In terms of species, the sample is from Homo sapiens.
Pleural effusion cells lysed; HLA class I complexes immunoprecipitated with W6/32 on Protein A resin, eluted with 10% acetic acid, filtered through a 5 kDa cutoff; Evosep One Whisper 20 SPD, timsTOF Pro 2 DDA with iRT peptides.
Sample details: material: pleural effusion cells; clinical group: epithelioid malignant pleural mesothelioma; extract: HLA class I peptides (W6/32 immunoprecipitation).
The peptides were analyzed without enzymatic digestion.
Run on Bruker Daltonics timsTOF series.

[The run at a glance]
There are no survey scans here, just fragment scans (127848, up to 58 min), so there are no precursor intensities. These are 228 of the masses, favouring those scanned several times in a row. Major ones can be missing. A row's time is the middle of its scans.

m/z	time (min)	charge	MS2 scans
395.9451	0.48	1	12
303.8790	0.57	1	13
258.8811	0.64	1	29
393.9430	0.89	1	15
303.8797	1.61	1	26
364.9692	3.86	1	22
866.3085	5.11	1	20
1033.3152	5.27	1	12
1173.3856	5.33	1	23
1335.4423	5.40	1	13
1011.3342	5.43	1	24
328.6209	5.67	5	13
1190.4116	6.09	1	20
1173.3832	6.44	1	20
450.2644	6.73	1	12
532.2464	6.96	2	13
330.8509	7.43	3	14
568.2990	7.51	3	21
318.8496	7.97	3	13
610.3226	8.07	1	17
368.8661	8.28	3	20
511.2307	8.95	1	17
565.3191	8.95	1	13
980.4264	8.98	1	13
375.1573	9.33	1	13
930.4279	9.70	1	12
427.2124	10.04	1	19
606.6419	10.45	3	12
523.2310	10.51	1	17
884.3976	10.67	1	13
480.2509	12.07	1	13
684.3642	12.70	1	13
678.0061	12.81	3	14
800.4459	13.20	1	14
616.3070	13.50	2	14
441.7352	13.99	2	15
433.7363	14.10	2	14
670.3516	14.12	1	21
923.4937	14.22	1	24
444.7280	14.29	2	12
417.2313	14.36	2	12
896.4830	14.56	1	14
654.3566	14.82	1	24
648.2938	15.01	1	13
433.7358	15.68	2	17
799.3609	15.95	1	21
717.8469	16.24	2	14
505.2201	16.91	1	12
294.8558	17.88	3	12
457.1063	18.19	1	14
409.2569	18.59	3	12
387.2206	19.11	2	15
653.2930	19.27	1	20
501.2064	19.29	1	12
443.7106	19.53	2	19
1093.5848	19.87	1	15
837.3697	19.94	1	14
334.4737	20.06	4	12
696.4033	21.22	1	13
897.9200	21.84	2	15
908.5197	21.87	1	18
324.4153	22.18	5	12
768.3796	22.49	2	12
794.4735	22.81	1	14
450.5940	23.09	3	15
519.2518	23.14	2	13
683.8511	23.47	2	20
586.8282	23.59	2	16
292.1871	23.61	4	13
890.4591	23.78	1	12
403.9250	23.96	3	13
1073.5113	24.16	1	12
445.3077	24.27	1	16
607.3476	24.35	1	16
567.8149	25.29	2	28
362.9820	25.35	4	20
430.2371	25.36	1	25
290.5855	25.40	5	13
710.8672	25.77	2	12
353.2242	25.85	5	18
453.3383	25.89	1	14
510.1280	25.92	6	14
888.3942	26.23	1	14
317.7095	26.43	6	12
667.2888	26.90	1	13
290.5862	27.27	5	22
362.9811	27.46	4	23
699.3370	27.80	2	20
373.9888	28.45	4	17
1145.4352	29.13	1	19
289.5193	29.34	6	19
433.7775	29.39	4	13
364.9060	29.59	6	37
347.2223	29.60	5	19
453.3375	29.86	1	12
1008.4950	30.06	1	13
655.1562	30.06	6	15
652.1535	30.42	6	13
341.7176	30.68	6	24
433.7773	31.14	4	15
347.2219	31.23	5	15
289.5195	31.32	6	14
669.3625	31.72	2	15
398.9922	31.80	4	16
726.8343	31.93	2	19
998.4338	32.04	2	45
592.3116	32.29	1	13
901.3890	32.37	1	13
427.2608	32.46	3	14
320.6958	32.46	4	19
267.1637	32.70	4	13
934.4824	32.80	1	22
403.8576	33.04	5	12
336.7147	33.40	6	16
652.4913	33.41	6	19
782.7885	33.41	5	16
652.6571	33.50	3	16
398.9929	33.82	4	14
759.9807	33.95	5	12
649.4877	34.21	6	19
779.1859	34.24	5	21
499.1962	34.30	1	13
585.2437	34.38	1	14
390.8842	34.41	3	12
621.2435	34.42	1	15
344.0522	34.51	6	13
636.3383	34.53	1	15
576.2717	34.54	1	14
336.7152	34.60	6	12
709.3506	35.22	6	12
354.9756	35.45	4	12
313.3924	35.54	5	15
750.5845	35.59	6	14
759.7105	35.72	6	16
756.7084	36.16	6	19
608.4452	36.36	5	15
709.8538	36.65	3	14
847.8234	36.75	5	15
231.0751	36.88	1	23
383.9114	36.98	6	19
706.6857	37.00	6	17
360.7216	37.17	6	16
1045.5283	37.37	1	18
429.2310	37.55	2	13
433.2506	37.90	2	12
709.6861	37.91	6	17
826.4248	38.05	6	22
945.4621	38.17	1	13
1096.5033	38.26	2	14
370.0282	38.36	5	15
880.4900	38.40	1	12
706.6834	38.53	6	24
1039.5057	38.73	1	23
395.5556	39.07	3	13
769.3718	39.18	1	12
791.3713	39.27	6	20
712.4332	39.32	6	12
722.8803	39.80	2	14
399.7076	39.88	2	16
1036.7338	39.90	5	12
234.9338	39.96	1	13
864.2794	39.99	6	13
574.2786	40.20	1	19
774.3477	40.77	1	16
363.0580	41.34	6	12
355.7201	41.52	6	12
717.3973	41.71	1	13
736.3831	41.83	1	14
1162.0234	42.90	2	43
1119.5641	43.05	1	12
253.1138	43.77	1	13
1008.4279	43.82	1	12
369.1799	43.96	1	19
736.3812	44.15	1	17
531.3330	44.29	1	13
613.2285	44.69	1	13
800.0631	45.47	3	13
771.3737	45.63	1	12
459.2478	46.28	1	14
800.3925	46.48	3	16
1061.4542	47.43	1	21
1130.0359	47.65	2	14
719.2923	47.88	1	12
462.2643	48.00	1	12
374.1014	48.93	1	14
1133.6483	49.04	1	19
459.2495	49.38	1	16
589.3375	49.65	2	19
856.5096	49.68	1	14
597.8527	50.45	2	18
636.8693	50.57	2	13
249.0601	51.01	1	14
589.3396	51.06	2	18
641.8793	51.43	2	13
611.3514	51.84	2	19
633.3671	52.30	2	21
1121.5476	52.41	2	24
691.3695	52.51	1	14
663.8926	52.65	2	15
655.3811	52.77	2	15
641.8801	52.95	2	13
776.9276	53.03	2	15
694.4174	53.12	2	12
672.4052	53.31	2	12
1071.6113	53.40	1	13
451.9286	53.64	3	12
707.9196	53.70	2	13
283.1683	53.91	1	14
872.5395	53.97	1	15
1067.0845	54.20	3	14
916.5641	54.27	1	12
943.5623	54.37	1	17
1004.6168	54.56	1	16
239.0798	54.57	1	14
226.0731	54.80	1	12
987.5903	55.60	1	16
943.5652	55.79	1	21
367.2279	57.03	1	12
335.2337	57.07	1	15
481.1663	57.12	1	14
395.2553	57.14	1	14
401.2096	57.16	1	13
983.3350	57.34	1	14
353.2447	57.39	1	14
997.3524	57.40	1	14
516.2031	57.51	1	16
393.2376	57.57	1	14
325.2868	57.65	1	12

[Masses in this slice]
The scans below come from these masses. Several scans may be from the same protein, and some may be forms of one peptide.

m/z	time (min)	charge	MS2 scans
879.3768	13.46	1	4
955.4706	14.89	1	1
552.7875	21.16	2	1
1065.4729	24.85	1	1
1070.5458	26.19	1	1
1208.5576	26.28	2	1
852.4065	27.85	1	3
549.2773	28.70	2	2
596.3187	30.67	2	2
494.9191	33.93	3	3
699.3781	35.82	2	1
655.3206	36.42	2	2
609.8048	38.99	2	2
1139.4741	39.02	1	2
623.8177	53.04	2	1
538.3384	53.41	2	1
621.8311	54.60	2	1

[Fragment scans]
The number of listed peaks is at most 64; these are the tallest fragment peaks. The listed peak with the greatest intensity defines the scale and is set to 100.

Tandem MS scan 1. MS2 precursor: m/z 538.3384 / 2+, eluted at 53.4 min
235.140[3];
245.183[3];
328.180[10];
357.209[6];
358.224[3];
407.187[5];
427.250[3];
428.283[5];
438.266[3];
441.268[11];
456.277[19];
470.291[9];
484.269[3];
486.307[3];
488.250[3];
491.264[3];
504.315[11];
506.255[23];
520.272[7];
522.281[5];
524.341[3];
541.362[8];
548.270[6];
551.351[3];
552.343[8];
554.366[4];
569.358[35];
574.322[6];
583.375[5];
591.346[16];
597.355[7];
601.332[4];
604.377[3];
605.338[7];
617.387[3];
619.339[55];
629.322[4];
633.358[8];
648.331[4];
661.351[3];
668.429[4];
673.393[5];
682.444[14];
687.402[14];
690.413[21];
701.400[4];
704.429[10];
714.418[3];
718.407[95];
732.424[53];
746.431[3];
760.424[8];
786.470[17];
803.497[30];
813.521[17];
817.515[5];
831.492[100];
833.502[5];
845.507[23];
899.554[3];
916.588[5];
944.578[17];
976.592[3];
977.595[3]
Candidates:
1. VYKDLVLLL	0.98
Protein: PC-esterase domain-containing protein 1A (PCED1A, Q9H1Q7) (or a close relative)
Fragment assignments: a2+ 235.140 | y2+ 245.183 | int(DLV) 328.180 | int(KDL) 357.209 | int(YKD) 407.187 | int(DLVL) 441.268 | int(KDLV) 456.277 | b4-H2O+ 488.250 | b4+ 506.255 | int(YKDL) 520.272 | a5+ 591.346 | b5-H2O+ 601.332 | b5+ 619.339 | a6+ 690.413 | b6+ 718.407 | a7+ 803.497 | y7+ 813.521 | b7+ 831.492 | a8+ 916.588 | b8+ 944.578 | y8+ 976.592 | y8+ isotope 977.595

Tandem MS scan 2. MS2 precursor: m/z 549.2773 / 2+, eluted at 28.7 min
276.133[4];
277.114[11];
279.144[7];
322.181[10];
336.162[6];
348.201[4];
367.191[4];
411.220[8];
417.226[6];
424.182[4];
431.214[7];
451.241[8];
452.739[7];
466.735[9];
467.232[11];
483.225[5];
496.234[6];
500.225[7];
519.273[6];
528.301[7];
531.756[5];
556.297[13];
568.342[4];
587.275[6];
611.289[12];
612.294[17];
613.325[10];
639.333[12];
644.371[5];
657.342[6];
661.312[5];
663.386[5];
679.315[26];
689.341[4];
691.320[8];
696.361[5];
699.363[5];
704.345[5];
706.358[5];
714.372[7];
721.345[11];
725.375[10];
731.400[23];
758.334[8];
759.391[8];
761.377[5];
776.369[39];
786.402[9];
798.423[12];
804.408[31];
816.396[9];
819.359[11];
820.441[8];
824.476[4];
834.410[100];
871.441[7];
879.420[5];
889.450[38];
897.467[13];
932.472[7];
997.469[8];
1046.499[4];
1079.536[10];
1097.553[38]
Candidates:
1. AHLPHTFQF	0.99
Protein: Ataxin-1 (ATXN1, P54253)
Fragment assignments: y2-H2O+ 276.133 | y2-NH3+ 277.114 | b3+ 322.181 | int(PHT) 336.162 | int(HLP) 348.201 | y3-NH3+ 424.182 | b8++ 466.735 | int(PHTF) 483.225 | a5+ 528.301 | b5+ 556.297 | int(PHTFQ) 611.289 | b6-H2O+ 639.333 | b6+ 657.342 | y5-H2O+ 661.312 | y5+ 679.315 | y6+ 776.369 | b7-H2O+ 786.402 | b7+ 804.408 | y7-H2O+ 871.441 | y7+ 889.450 | b8+ 932.472 | precursor+ 1097.553

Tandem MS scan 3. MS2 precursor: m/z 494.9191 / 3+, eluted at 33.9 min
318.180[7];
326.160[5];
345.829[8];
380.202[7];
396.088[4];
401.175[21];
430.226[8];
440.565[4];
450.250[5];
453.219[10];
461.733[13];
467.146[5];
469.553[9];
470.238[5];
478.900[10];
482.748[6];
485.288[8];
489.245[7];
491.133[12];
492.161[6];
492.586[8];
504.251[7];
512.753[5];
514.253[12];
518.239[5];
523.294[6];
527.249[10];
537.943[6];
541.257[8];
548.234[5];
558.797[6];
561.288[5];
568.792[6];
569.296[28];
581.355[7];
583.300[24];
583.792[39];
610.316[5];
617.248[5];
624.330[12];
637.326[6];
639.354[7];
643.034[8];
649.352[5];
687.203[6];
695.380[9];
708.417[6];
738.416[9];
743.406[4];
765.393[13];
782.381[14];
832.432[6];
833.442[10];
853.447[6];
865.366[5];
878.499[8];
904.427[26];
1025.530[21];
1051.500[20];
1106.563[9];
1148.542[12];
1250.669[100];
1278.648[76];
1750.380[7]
Candidates:
1. REDLHNRMLLW	0.99
Protein: Poly [ADP-ribose] polymerase 2 (PARP2, Q9UGN5)
Fragment assignments: y2+ 318.180 | b5++ 326.160 | b3+ 401.175 | precursor-NH3+++ 489.245 | b4+ 514.253 | b8-NH3++ 518.239 | b9++ 583.300 | b6+ 765.393 | y6+ 832.432 | b7-NH3+ 904.427 | b9-NH3+ 1148.542 | a10+ 1250.669 | b10+ 1278.648

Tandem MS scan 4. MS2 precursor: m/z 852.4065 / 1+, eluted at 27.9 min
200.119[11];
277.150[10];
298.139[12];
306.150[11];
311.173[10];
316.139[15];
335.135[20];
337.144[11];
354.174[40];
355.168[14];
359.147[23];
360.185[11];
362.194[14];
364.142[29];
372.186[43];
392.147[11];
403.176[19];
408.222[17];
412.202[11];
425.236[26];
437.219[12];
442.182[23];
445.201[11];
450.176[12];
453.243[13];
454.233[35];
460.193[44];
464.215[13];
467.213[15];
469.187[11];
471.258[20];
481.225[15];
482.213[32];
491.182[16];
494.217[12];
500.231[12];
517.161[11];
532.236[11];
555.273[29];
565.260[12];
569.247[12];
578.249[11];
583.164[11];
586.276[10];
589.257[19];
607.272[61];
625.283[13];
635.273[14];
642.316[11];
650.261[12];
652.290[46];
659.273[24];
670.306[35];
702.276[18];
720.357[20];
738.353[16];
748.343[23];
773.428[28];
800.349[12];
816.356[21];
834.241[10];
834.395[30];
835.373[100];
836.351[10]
Candidates:
1. NIGSVDTF	0.95
Protein: Mitochondrial inner membrane m-AAA protease component AFG3L2 (AFG3L2, Q9Y4W6)
Fragment assignments: b4-H2O+ 354.174 | b4-NH3+ 355.168 | y3-H2O+ 364.142 | b4+ 372.186 | int(SVDT) 403.176 | b5-H2O+ 453.243 | b5-NH3+ 454.233 | b5+ 471.258 | y4+ 481.225 | b6-NH3+ 569.247 | b6+ 586.276 | y6-H2O+ 607.272 | y6+ 625.283 | b7-NH3+ 670.306 | y7-H2O+ 720.357 | y7+ 738.353 | precursor-H2O+ 834.395 | precursor-NH3+ 835.373

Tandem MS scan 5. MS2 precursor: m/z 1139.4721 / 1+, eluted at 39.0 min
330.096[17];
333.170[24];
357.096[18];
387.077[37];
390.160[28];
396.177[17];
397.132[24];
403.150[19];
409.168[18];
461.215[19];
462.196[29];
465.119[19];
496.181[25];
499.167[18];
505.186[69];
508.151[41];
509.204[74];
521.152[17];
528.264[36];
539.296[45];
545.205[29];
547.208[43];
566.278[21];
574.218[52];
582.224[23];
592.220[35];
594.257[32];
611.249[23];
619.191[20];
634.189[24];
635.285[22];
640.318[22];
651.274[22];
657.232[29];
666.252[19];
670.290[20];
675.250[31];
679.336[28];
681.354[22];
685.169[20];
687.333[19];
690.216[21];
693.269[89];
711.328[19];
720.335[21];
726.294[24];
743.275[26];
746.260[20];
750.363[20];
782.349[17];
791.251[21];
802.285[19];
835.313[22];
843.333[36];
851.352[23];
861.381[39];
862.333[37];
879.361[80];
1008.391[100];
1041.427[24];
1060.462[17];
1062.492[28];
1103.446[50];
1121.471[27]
Candidates:
1. PYEDSTWEL	0.98
Protein: Chromodomain-helicase-DNA-binding protein 8 (CHD8, Q9HCK8) (or a close relative)
Fragment assignments: b3+ 390.160 | b4+ 505.186 | b5-H2O+ 574.218 | b5+ 592.220 | y5+ 635.285 | b6-H2O+ 675.250 | b6+ 693.269 | a7+ 851.352 | y7-H2O+ 861.381 | b7+ 879.361 | b8+ 1008.391 | precursor-H2O+ 1121.471

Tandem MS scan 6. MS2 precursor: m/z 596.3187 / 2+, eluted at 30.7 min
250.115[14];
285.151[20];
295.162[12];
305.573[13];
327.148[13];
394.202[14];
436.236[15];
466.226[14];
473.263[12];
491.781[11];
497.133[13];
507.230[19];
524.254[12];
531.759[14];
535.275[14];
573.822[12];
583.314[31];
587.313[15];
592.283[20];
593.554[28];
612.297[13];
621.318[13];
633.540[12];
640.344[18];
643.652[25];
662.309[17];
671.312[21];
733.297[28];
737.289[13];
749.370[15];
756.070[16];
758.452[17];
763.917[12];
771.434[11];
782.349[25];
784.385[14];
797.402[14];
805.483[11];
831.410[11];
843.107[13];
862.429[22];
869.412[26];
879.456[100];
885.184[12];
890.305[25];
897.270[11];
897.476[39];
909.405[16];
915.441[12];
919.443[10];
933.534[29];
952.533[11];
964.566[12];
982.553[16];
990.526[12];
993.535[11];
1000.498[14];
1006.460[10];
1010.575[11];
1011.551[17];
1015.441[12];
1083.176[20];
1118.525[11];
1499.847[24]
Candidates:
1. EEQQRLLLY	0.99
Protein: Mediator of RNA polymerase II transcription subunit 12 (MED12, Q93074)
Fragment assignments: y2+ 295.162 | b5-H2O++ 327.148 | precursor-H2O++ 587.313 | b5+ 671.312 | b6+ 784.385 | y6+ 805.483 | b7-H2O+ 879.456 | b7+ 897.476 | y7+ 933.534 | a8+ 982.553 | b8-NH3+ 993.535 | b8+ 1010.575

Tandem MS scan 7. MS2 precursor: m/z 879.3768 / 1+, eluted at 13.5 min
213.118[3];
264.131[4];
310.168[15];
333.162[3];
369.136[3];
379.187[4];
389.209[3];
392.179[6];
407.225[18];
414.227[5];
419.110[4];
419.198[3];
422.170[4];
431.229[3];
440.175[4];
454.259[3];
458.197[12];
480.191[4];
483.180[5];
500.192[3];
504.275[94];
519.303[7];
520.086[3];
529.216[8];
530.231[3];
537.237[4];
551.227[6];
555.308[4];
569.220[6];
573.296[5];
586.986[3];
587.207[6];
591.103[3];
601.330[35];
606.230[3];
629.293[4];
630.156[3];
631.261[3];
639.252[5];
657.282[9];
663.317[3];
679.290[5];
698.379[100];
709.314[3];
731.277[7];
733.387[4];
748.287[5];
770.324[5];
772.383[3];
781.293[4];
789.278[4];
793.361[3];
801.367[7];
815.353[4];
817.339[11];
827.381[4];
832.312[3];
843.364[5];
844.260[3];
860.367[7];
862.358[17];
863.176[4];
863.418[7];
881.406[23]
Candidates:
1. AEGAEAQGF	0.90
Protein: Vacuolar protein sorting-associated protein 18 homolog (VPS18, Q9P253)
Fragment assignments: b5-H2O+ 440.175 | b5+ 458.197 | b6+ 529.216 | y5+ 551.227 | b7-H2O+ 639.252 | b7+ 657.282 | y7+ 679.290 | precursor-NH3+ 862.358

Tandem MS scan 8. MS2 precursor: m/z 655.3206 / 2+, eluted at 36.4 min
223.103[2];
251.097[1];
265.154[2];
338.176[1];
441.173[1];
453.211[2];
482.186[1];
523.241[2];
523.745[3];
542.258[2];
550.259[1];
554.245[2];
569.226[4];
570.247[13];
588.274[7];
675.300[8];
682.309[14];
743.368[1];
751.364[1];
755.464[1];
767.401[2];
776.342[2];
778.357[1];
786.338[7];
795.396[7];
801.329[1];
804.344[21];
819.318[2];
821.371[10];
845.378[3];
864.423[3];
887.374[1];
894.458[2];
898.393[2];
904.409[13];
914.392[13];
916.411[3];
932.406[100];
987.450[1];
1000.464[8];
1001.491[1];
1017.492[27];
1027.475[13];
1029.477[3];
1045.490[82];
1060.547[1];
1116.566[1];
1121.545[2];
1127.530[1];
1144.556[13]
Candidates:
1. SYLSHSEQLVF	0.99
Protein: Transmembrane protein 106A (TMEM106A, Q96A25)
Fragment assignments: a2+ 223.103 | b2+ 251.097 | y2+ 265.154 | int(LSH) 338.176 | int(SHSE) 441.173 | b9++ 523.241 | b5+ 588.274 | b6+ 675.300 | a7+ 776.342 | b7-H2O+ 786.338 | b7+ 804.344 | a8+ 904.409 | b8-H2O+ 914.392 | b8+ 932.406 | a9+ 1017.492 | b9-H2O+ 1027.475 | b9+ 1045.490 | a10+ 1116.566 | b10-NH3+ 1127.530 | b10+ 1144.556

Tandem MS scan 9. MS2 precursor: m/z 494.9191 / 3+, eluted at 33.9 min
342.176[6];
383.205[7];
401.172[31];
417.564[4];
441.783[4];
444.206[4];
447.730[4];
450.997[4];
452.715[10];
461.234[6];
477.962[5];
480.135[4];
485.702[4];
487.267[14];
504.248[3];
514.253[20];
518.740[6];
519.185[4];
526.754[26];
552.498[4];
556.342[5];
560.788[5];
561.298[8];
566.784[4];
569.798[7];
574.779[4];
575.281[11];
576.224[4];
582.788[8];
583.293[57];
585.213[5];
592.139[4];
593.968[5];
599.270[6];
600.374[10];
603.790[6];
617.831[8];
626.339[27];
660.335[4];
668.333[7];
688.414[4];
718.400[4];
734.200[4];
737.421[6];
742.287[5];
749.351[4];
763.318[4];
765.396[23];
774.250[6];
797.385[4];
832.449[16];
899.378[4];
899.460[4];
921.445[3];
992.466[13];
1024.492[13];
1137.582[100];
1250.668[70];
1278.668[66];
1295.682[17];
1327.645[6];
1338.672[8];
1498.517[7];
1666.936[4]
The same precursor as scan 3 and at about the same time. Recurring here: scan 3's b3+, b4+, b9++, b10+ and y6+.
Candidates:
1. REDLHNRMLLW	0.99
Protein: Poly [ADP-ribose] polymerase 2 (PARP2, Q9UGN5)
Fragment assignments: b3+ 401.172 | b7-NH3++ 452.715 | b7++ 461.234 | b4+ 514.253 | b8++ 526.754 | b9-NH3++ 574.779 | b9++ 583.293 | y5+ 718.400 | y6+ 832.449 | b7+ 921.445 | a10+ 1250.668 | b10+ 1278.668

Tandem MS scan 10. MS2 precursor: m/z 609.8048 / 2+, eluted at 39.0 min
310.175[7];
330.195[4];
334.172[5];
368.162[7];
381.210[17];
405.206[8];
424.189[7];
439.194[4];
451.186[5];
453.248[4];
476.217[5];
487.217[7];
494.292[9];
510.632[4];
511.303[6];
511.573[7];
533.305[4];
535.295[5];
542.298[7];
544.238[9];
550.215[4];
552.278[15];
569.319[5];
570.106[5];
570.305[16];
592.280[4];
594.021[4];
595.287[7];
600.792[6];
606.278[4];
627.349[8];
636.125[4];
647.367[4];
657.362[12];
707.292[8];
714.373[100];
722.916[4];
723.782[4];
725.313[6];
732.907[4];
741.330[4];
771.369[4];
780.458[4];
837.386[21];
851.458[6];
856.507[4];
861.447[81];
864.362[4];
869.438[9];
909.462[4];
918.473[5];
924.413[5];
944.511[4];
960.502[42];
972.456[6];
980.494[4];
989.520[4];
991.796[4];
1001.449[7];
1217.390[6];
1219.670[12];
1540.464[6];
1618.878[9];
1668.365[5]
Candidates:
1. EEVFGYLAKY	0.99
Protein: Mediator of RNA polymerase II transcription subunit 12 (MED12, Q93074)
Fragment assignments: y2+ 310.175 | int(GYL) 334.172 | int(FGY) 368.162 | y3+ 381.210 | int(GYLA) 405.206 | b4-H2O+ 487.217 | y4+ 494.292 | b5-H2O+ 544.238 | precursor-H2O++ 600.792 | y5+ 657.362 | b6-H2O+ 707.292 | y6+ 714.373 | b6+ 725.313 | y7+ 861.447 | b8+ 909.462 | y8+ 960.502

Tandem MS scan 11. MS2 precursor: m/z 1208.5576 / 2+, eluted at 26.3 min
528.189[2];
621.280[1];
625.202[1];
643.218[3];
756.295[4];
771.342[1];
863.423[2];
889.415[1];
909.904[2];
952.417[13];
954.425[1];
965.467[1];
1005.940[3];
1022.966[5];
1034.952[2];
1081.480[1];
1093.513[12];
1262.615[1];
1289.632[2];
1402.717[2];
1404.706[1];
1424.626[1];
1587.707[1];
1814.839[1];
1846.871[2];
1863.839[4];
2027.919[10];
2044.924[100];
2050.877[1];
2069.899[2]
Candidates: none found

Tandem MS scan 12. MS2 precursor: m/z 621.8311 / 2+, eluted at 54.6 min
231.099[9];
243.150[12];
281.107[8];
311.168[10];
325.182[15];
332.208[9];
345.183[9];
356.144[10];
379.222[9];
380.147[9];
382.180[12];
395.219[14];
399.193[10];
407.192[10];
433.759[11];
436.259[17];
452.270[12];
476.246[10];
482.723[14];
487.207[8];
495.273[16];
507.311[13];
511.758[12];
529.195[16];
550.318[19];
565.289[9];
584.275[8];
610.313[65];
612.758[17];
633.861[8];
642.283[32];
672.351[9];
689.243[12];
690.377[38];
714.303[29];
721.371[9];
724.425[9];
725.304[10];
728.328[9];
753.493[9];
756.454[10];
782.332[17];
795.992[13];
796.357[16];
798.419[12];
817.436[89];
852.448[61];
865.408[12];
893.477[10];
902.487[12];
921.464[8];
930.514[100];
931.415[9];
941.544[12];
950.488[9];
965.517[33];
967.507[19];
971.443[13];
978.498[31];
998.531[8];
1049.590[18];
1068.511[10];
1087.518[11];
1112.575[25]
Candidates:
1. PFHPPLQLFF	0.99
Protein: Katanin-interacting protein (KATNIP, O60303)
Fragment assignments: b6++ 345.183 | b3+ 382.180 | b7+ 817.436 | b8+ 930.514 | y8+ 998.531

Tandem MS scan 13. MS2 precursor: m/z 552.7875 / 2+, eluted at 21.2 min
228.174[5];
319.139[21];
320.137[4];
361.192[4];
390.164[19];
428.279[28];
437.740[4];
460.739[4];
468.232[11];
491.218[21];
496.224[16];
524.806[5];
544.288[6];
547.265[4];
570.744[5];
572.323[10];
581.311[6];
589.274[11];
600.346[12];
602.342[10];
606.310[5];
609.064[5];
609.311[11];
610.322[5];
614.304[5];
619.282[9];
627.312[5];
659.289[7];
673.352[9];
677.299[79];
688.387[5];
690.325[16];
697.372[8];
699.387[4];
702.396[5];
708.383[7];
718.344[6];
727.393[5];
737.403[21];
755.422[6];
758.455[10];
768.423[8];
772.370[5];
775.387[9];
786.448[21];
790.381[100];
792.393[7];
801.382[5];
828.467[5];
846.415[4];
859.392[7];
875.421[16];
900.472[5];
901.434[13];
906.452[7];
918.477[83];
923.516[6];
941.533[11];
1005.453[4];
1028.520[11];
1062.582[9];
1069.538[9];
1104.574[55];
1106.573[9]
Candidates:
1. SVKIWTAHY	0.99
Protein: Alpha-1,3/1,6-mannosyltransferase ALG2 (ALG2, Q9H553)
Fragment assignments: y2+ 319.139 | y2+ isotope 320.137 | y3+ 390.164 | b4+ 428.279 | y4+ 491.218 | int(WTAH) 496.224 | precursor-NH3++ 544.288 | y5-H2O+ 659.289 | y5+ 677.299 | a7+ 758.455 | b7-H2O+ 768.423 | y6-H2O+ 772.370 | b7+ 786.448 | y6+ 790.381 | y7-H2O+ 900.472 | y7-NH3+ 901.434 | b8-NH3+ 906.452 | y7+ 918.477 | b8+ 923.516 | precursor+ 1104.574

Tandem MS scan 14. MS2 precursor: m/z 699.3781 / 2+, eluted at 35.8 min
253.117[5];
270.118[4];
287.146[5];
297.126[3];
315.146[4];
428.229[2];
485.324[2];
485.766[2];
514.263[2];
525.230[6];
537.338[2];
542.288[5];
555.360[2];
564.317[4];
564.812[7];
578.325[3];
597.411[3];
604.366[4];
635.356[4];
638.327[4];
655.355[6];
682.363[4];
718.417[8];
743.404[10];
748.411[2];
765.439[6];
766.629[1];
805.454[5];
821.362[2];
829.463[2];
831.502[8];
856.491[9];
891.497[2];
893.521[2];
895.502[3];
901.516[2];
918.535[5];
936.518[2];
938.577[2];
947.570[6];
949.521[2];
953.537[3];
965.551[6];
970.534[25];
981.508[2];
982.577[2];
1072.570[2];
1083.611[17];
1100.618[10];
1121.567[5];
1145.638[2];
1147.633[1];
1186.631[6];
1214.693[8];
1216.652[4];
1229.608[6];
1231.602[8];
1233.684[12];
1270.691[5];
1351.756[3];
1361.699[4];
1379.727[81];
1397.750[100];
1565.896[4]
Candidates:
1. QWINLKKAYSF	0.99
Protein: ERI1 exoribonuclease 3 (ERI3, O43414)
Fragment assignments: y2+ 253.117 | a2+ 287.146 | b2-H2O+ 297.126 | b2+ 315.146 | b3+ 428.229 | y8++ 485.766 | b4-NH3+ 525.230 | b9-H2O++ 564.317 | b9-NH3++ 564.812 | y10++ 635.356 | b5-NH3+ 638.327 | b5+ 655.355 | y6+ 743.404 | b6-H2O+ 765.439 | y7+ 856.491 | b7-H2O+ 893.521 | b8-NH3+ 965.551 | y8+ 970.534 | b8+ 982.577 | y9+ 1083.611 | b9+ 1145.638 | b10-H2O+ 1214.693 | precursor+ 1397.750

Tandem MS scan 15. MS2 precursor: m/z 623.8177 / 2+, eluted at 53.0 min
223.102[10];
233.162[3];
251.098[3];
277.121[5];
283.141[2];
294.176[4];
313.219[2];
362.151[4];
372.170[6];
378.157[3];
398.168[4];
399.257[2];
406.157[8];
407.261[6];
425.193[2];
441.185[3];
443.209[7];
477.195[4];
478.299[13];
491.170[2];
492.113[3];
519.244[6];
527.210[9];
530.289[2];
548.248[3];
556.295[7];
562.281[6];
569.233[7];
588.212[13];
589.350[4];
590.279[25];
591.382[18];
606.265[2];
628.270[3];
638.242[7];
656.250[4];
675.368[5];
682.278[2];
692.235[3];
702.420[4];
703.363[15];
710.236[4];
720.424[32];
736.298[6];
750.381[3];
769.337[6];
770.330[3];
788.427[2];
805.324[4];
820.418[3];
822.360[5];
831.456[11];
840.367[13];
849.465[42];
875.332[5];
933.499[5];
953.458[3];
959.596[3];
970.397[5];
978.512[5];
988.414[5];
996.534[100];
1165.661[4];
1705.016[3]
Candidates:
1. SYFEEIALKF	0.99
Protein: Vacuolar protein sorting-associated protein 18 homolog (VPS18, Q9P253)
Fragment assignments: b2+ 251.098 | int(FE) 277.121 | y2+ 294.176 | int(ALK) 313.219 | int(EEI) 372.170 | b3+ 398.168 | int(FEE) 406.157 | y3+ 407.261 | int(EEIA) 443.209 | y4+ 478.299 | int(FEEI) 519.244 | b4+ 527.210 | y5+ 591.382 | b5-H2O+ 638.242 | b5+ 656.250 | y6-H2O+ 702.420 | y6+ 720.424 | b6+ 769.337 | b6+ isotope 770.330 | b7-H2O+ 822.360 | y7-H2O+ 831.456 | b7+ 840.367 | y7+ 849.465 | b8+ 953.458 | y8-H2O+ 978.512 | y8+ 996.534

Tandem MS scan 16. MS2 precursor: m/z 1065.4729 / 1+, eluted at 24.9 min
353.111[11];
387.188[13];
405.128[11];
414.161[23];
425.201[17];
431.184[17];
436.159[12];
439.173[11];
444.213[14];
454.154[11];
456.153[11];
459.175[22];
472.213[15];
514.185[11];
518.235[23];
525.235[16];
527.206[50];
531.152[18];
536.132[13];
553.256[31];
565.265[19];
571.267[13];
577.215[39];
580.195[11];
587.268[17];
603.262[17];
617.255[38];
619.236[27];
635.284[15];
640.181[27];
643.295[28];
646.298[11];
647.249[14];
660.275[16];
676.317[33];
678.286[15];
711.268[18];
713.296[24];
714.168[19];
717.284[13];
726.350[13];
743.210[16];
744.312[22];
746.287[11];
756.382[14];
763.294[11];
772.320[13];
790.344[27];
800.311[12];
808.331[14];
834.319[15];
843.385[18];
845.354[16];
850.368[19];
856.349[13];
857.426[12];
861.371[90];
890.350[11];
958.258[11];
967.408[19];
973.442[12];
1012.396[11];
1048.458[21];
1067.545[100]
Candidates:
1. SETISASNAW	0.99
Protein: Protein BCAP (ODF2L, Q9ULJ1)
Fragment assignments: b5+ 518.235 | b6-H2O+ 571.267 | y6-H2O+ 617.255 | y6+ 635.284 | b7+ 676.317 | b8-H2O+ 772.320 | b8+ 790.344 | b9-H2O+ 843.385 | b9+ 861.371 | precursor-NH3+ 1048.458

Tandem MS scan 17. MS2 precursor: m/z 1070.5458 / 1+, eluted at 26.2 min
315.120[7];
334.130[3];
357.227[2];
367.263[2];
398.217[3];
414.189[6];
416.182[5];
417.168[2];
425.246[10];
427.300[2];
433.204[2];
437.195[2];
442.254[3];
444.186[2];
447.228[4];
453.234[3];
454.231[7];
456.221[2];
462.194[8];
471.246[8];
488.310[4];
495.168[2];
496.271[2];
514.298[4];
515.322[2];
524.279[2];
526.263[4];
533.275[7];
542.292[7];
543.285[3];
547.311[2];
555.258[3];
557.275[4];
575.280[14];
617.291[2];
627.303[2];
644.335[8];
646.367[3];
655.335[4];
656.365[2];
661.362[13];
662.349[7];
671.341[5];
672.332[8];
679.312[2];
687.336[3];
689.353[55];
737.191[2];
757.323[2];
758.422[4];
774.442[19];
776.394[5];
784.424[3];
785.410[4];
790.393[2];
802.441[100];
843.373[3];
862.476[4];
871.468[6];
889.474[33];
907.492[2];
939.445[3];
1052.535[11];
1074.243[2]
Candidates:
1. KVQDAFISY	0.99
Protein: Lysine-specific demethylase 6A (KDM6A, O15550) (or a close relative)
Fragment assignments: int(VQDA) 414.189 | b4-H2O+ 453.234 | b4-NH3+ 454.231 | int(QDAF) 462.194 | b4+ 471.246 | a5+ 514.298 | b5-H2O+ 524.279 | b5+ 542.292 | a6+ 661.362 | b6-H2O+ 671.341 | b6-NH3+ 672.332 | b6+ 689.353 | a7+ 774.442 | b7-H2O+ 784.424 | b7-NH3+ 785.410 | b7+ 802.441 | y7+ 843.373 | b8-H2O+ 871.468 | b8+ 889.474 | precursor-H2O+ 1052.535

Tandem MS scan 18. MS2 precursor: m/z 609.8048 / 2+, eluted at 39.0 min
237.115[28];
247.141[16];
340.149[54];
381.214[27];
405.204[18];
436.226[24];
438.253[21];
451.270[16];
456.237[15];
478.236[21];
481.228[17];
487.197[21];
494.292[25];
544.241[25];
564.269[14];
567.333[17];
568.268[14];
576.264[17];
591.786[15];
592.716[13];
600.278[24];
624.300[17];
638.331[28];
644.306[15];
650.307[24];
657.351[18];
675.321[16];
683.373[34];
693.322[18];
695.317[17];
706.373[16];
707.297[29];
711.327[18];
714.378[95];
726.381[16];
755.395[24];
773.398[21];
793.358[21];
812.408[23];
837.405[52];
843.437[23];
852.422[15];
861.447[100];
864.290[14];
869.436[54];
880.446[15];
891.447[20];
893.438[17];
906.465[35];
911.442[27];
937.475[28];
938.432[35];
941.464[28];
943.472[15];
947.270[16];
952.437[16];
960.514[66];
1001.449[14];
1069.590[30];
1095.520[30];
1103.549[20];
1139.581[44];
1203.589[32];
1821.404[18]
The same precursor as scan 10 and at about the same time. Recurring here: scan 10's y3+, y4+, y5+, y6+, y7+ and y8+.
Candidates:
1. EEVFGYLAKY	0.99
Protein: Mediator of RNA polymerase II transcription subunit 12 (MED12, Q93074)
Fragment assignments: b3-H2O+ 340.149 | y3+ 381.214 | y4+ 494.292 | b5-H2O+ 544.241 | y5+ 657.351 | b6-H2O+ 707.297 | y6+ 714.378 | y7+ 861.447 | y8-NH3+ 943.472 | y8+ 960.514

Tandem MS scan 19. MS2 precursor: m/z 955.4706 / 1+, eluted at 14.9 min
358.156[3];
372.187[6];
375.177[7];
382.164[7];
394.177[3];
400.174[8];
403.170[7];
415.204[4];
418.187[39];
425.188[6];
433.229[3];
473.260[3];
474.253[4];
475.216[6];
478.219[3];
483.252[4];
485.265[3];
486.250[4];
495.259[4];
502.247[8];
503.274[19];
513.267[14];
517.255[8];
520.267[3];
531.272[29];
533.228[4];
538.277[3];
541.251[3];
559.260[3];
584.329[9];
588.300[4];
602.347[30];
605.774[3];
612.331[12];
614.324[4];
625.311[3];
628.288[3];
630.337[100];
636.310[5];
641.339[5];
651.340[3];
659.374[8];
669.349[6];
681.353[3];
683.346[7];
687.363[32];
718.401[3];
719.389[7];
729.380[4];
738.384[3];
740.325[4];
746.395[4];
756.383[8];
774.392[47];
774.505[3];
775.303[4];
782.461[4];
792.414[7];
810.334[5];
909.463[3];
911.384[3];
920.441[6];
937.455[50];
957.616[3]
Candidates:
1. KSSDLVGSY	0.99
Protein: Mediator of RNA polymerase II transcription subunit 12 (MED12, Q93074)
Fragment assignments: b4-H2O+ 400.174 | int(SSDL) 403.170 | b4+ 418.187 | y4+ 425.188 | a5+ 503.274 | b5-H2O+ 513.267 | y5-H2O+ 520.267 | b5+ 531.272 | y5+ 538.277 | a6+ 602.347 | b6-H2O+ 612.331 | b6+ 630.337 | b7-H2O+ 669.349 | b7+ 687.363 | y7+ 740.325 | a8+ 746.395 | b8-H2O+ 756.383 | b8+ 774.392 | precursor-H2O+ 937.455

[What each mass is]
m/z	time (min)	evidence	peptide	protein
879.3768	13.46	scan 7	AEGAEAQGF	VPS18
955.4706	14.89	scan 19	KSSDLVGSY	MED12
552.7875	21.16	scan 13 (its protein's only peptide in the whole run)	SVKIWTAHY	ALG2 (rests on one peptide)
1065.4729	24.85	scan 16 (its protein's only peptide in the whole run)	SETISASNAW	ODF2L (rests on one peptide)
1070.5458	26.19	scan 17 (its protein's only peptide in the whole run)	KVQDAFISY	KDM6A (or a close relative) (rests on one peptide)
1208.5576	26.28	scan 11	unknown	-
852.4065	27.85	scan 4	NIGSVDTF	AFG3L2
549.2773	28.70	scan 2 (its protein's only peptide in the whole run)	AHLPHTFQF	ATXN1 (rests on one peptide)
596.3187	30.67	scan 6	EEQQRLLLY	MED12
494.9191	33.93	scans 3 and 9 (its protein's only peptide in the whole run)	REDLHNRMLLW	PARP2 (rests on one peptide)
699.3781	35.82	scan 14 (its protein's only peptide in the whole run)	QWINLKKAYSF	ERI3 (rests on one peptide)
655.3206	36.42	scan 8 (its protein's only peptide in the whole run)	SYLSHSEQLVF	TMEM106A (rests on one peptide)
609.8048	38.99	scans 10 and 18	EEVFGYLAKY	MED12
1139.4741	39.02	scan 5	PYEDSTWEL	CHD8 (or a close relative)
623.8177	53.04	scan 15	SYFEEIALKF	VPS18
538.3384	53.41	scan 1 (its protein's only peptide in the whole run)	VYKDLVLLL	PCED1A (or a close relative) (rests on one peptide)
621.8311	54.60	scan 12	PFHPPLQLFF	KATNIP

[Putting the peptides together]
- Scans 6, 10, 18 and 19: 3 peptides of Mediator of RNA polymerase II transcription subunit 12 (MED12, Q93074). These scans cover residues 140-149, 910-918 and 1718-1726 of its 2177 residues.
- Scans 7 and 15: 2 peptides of Vacuolar protein sorting-associated protein 18 homolog (VPS18, Q9P253). These scans cover residues 236-244 and 451-460 of its 973 residues.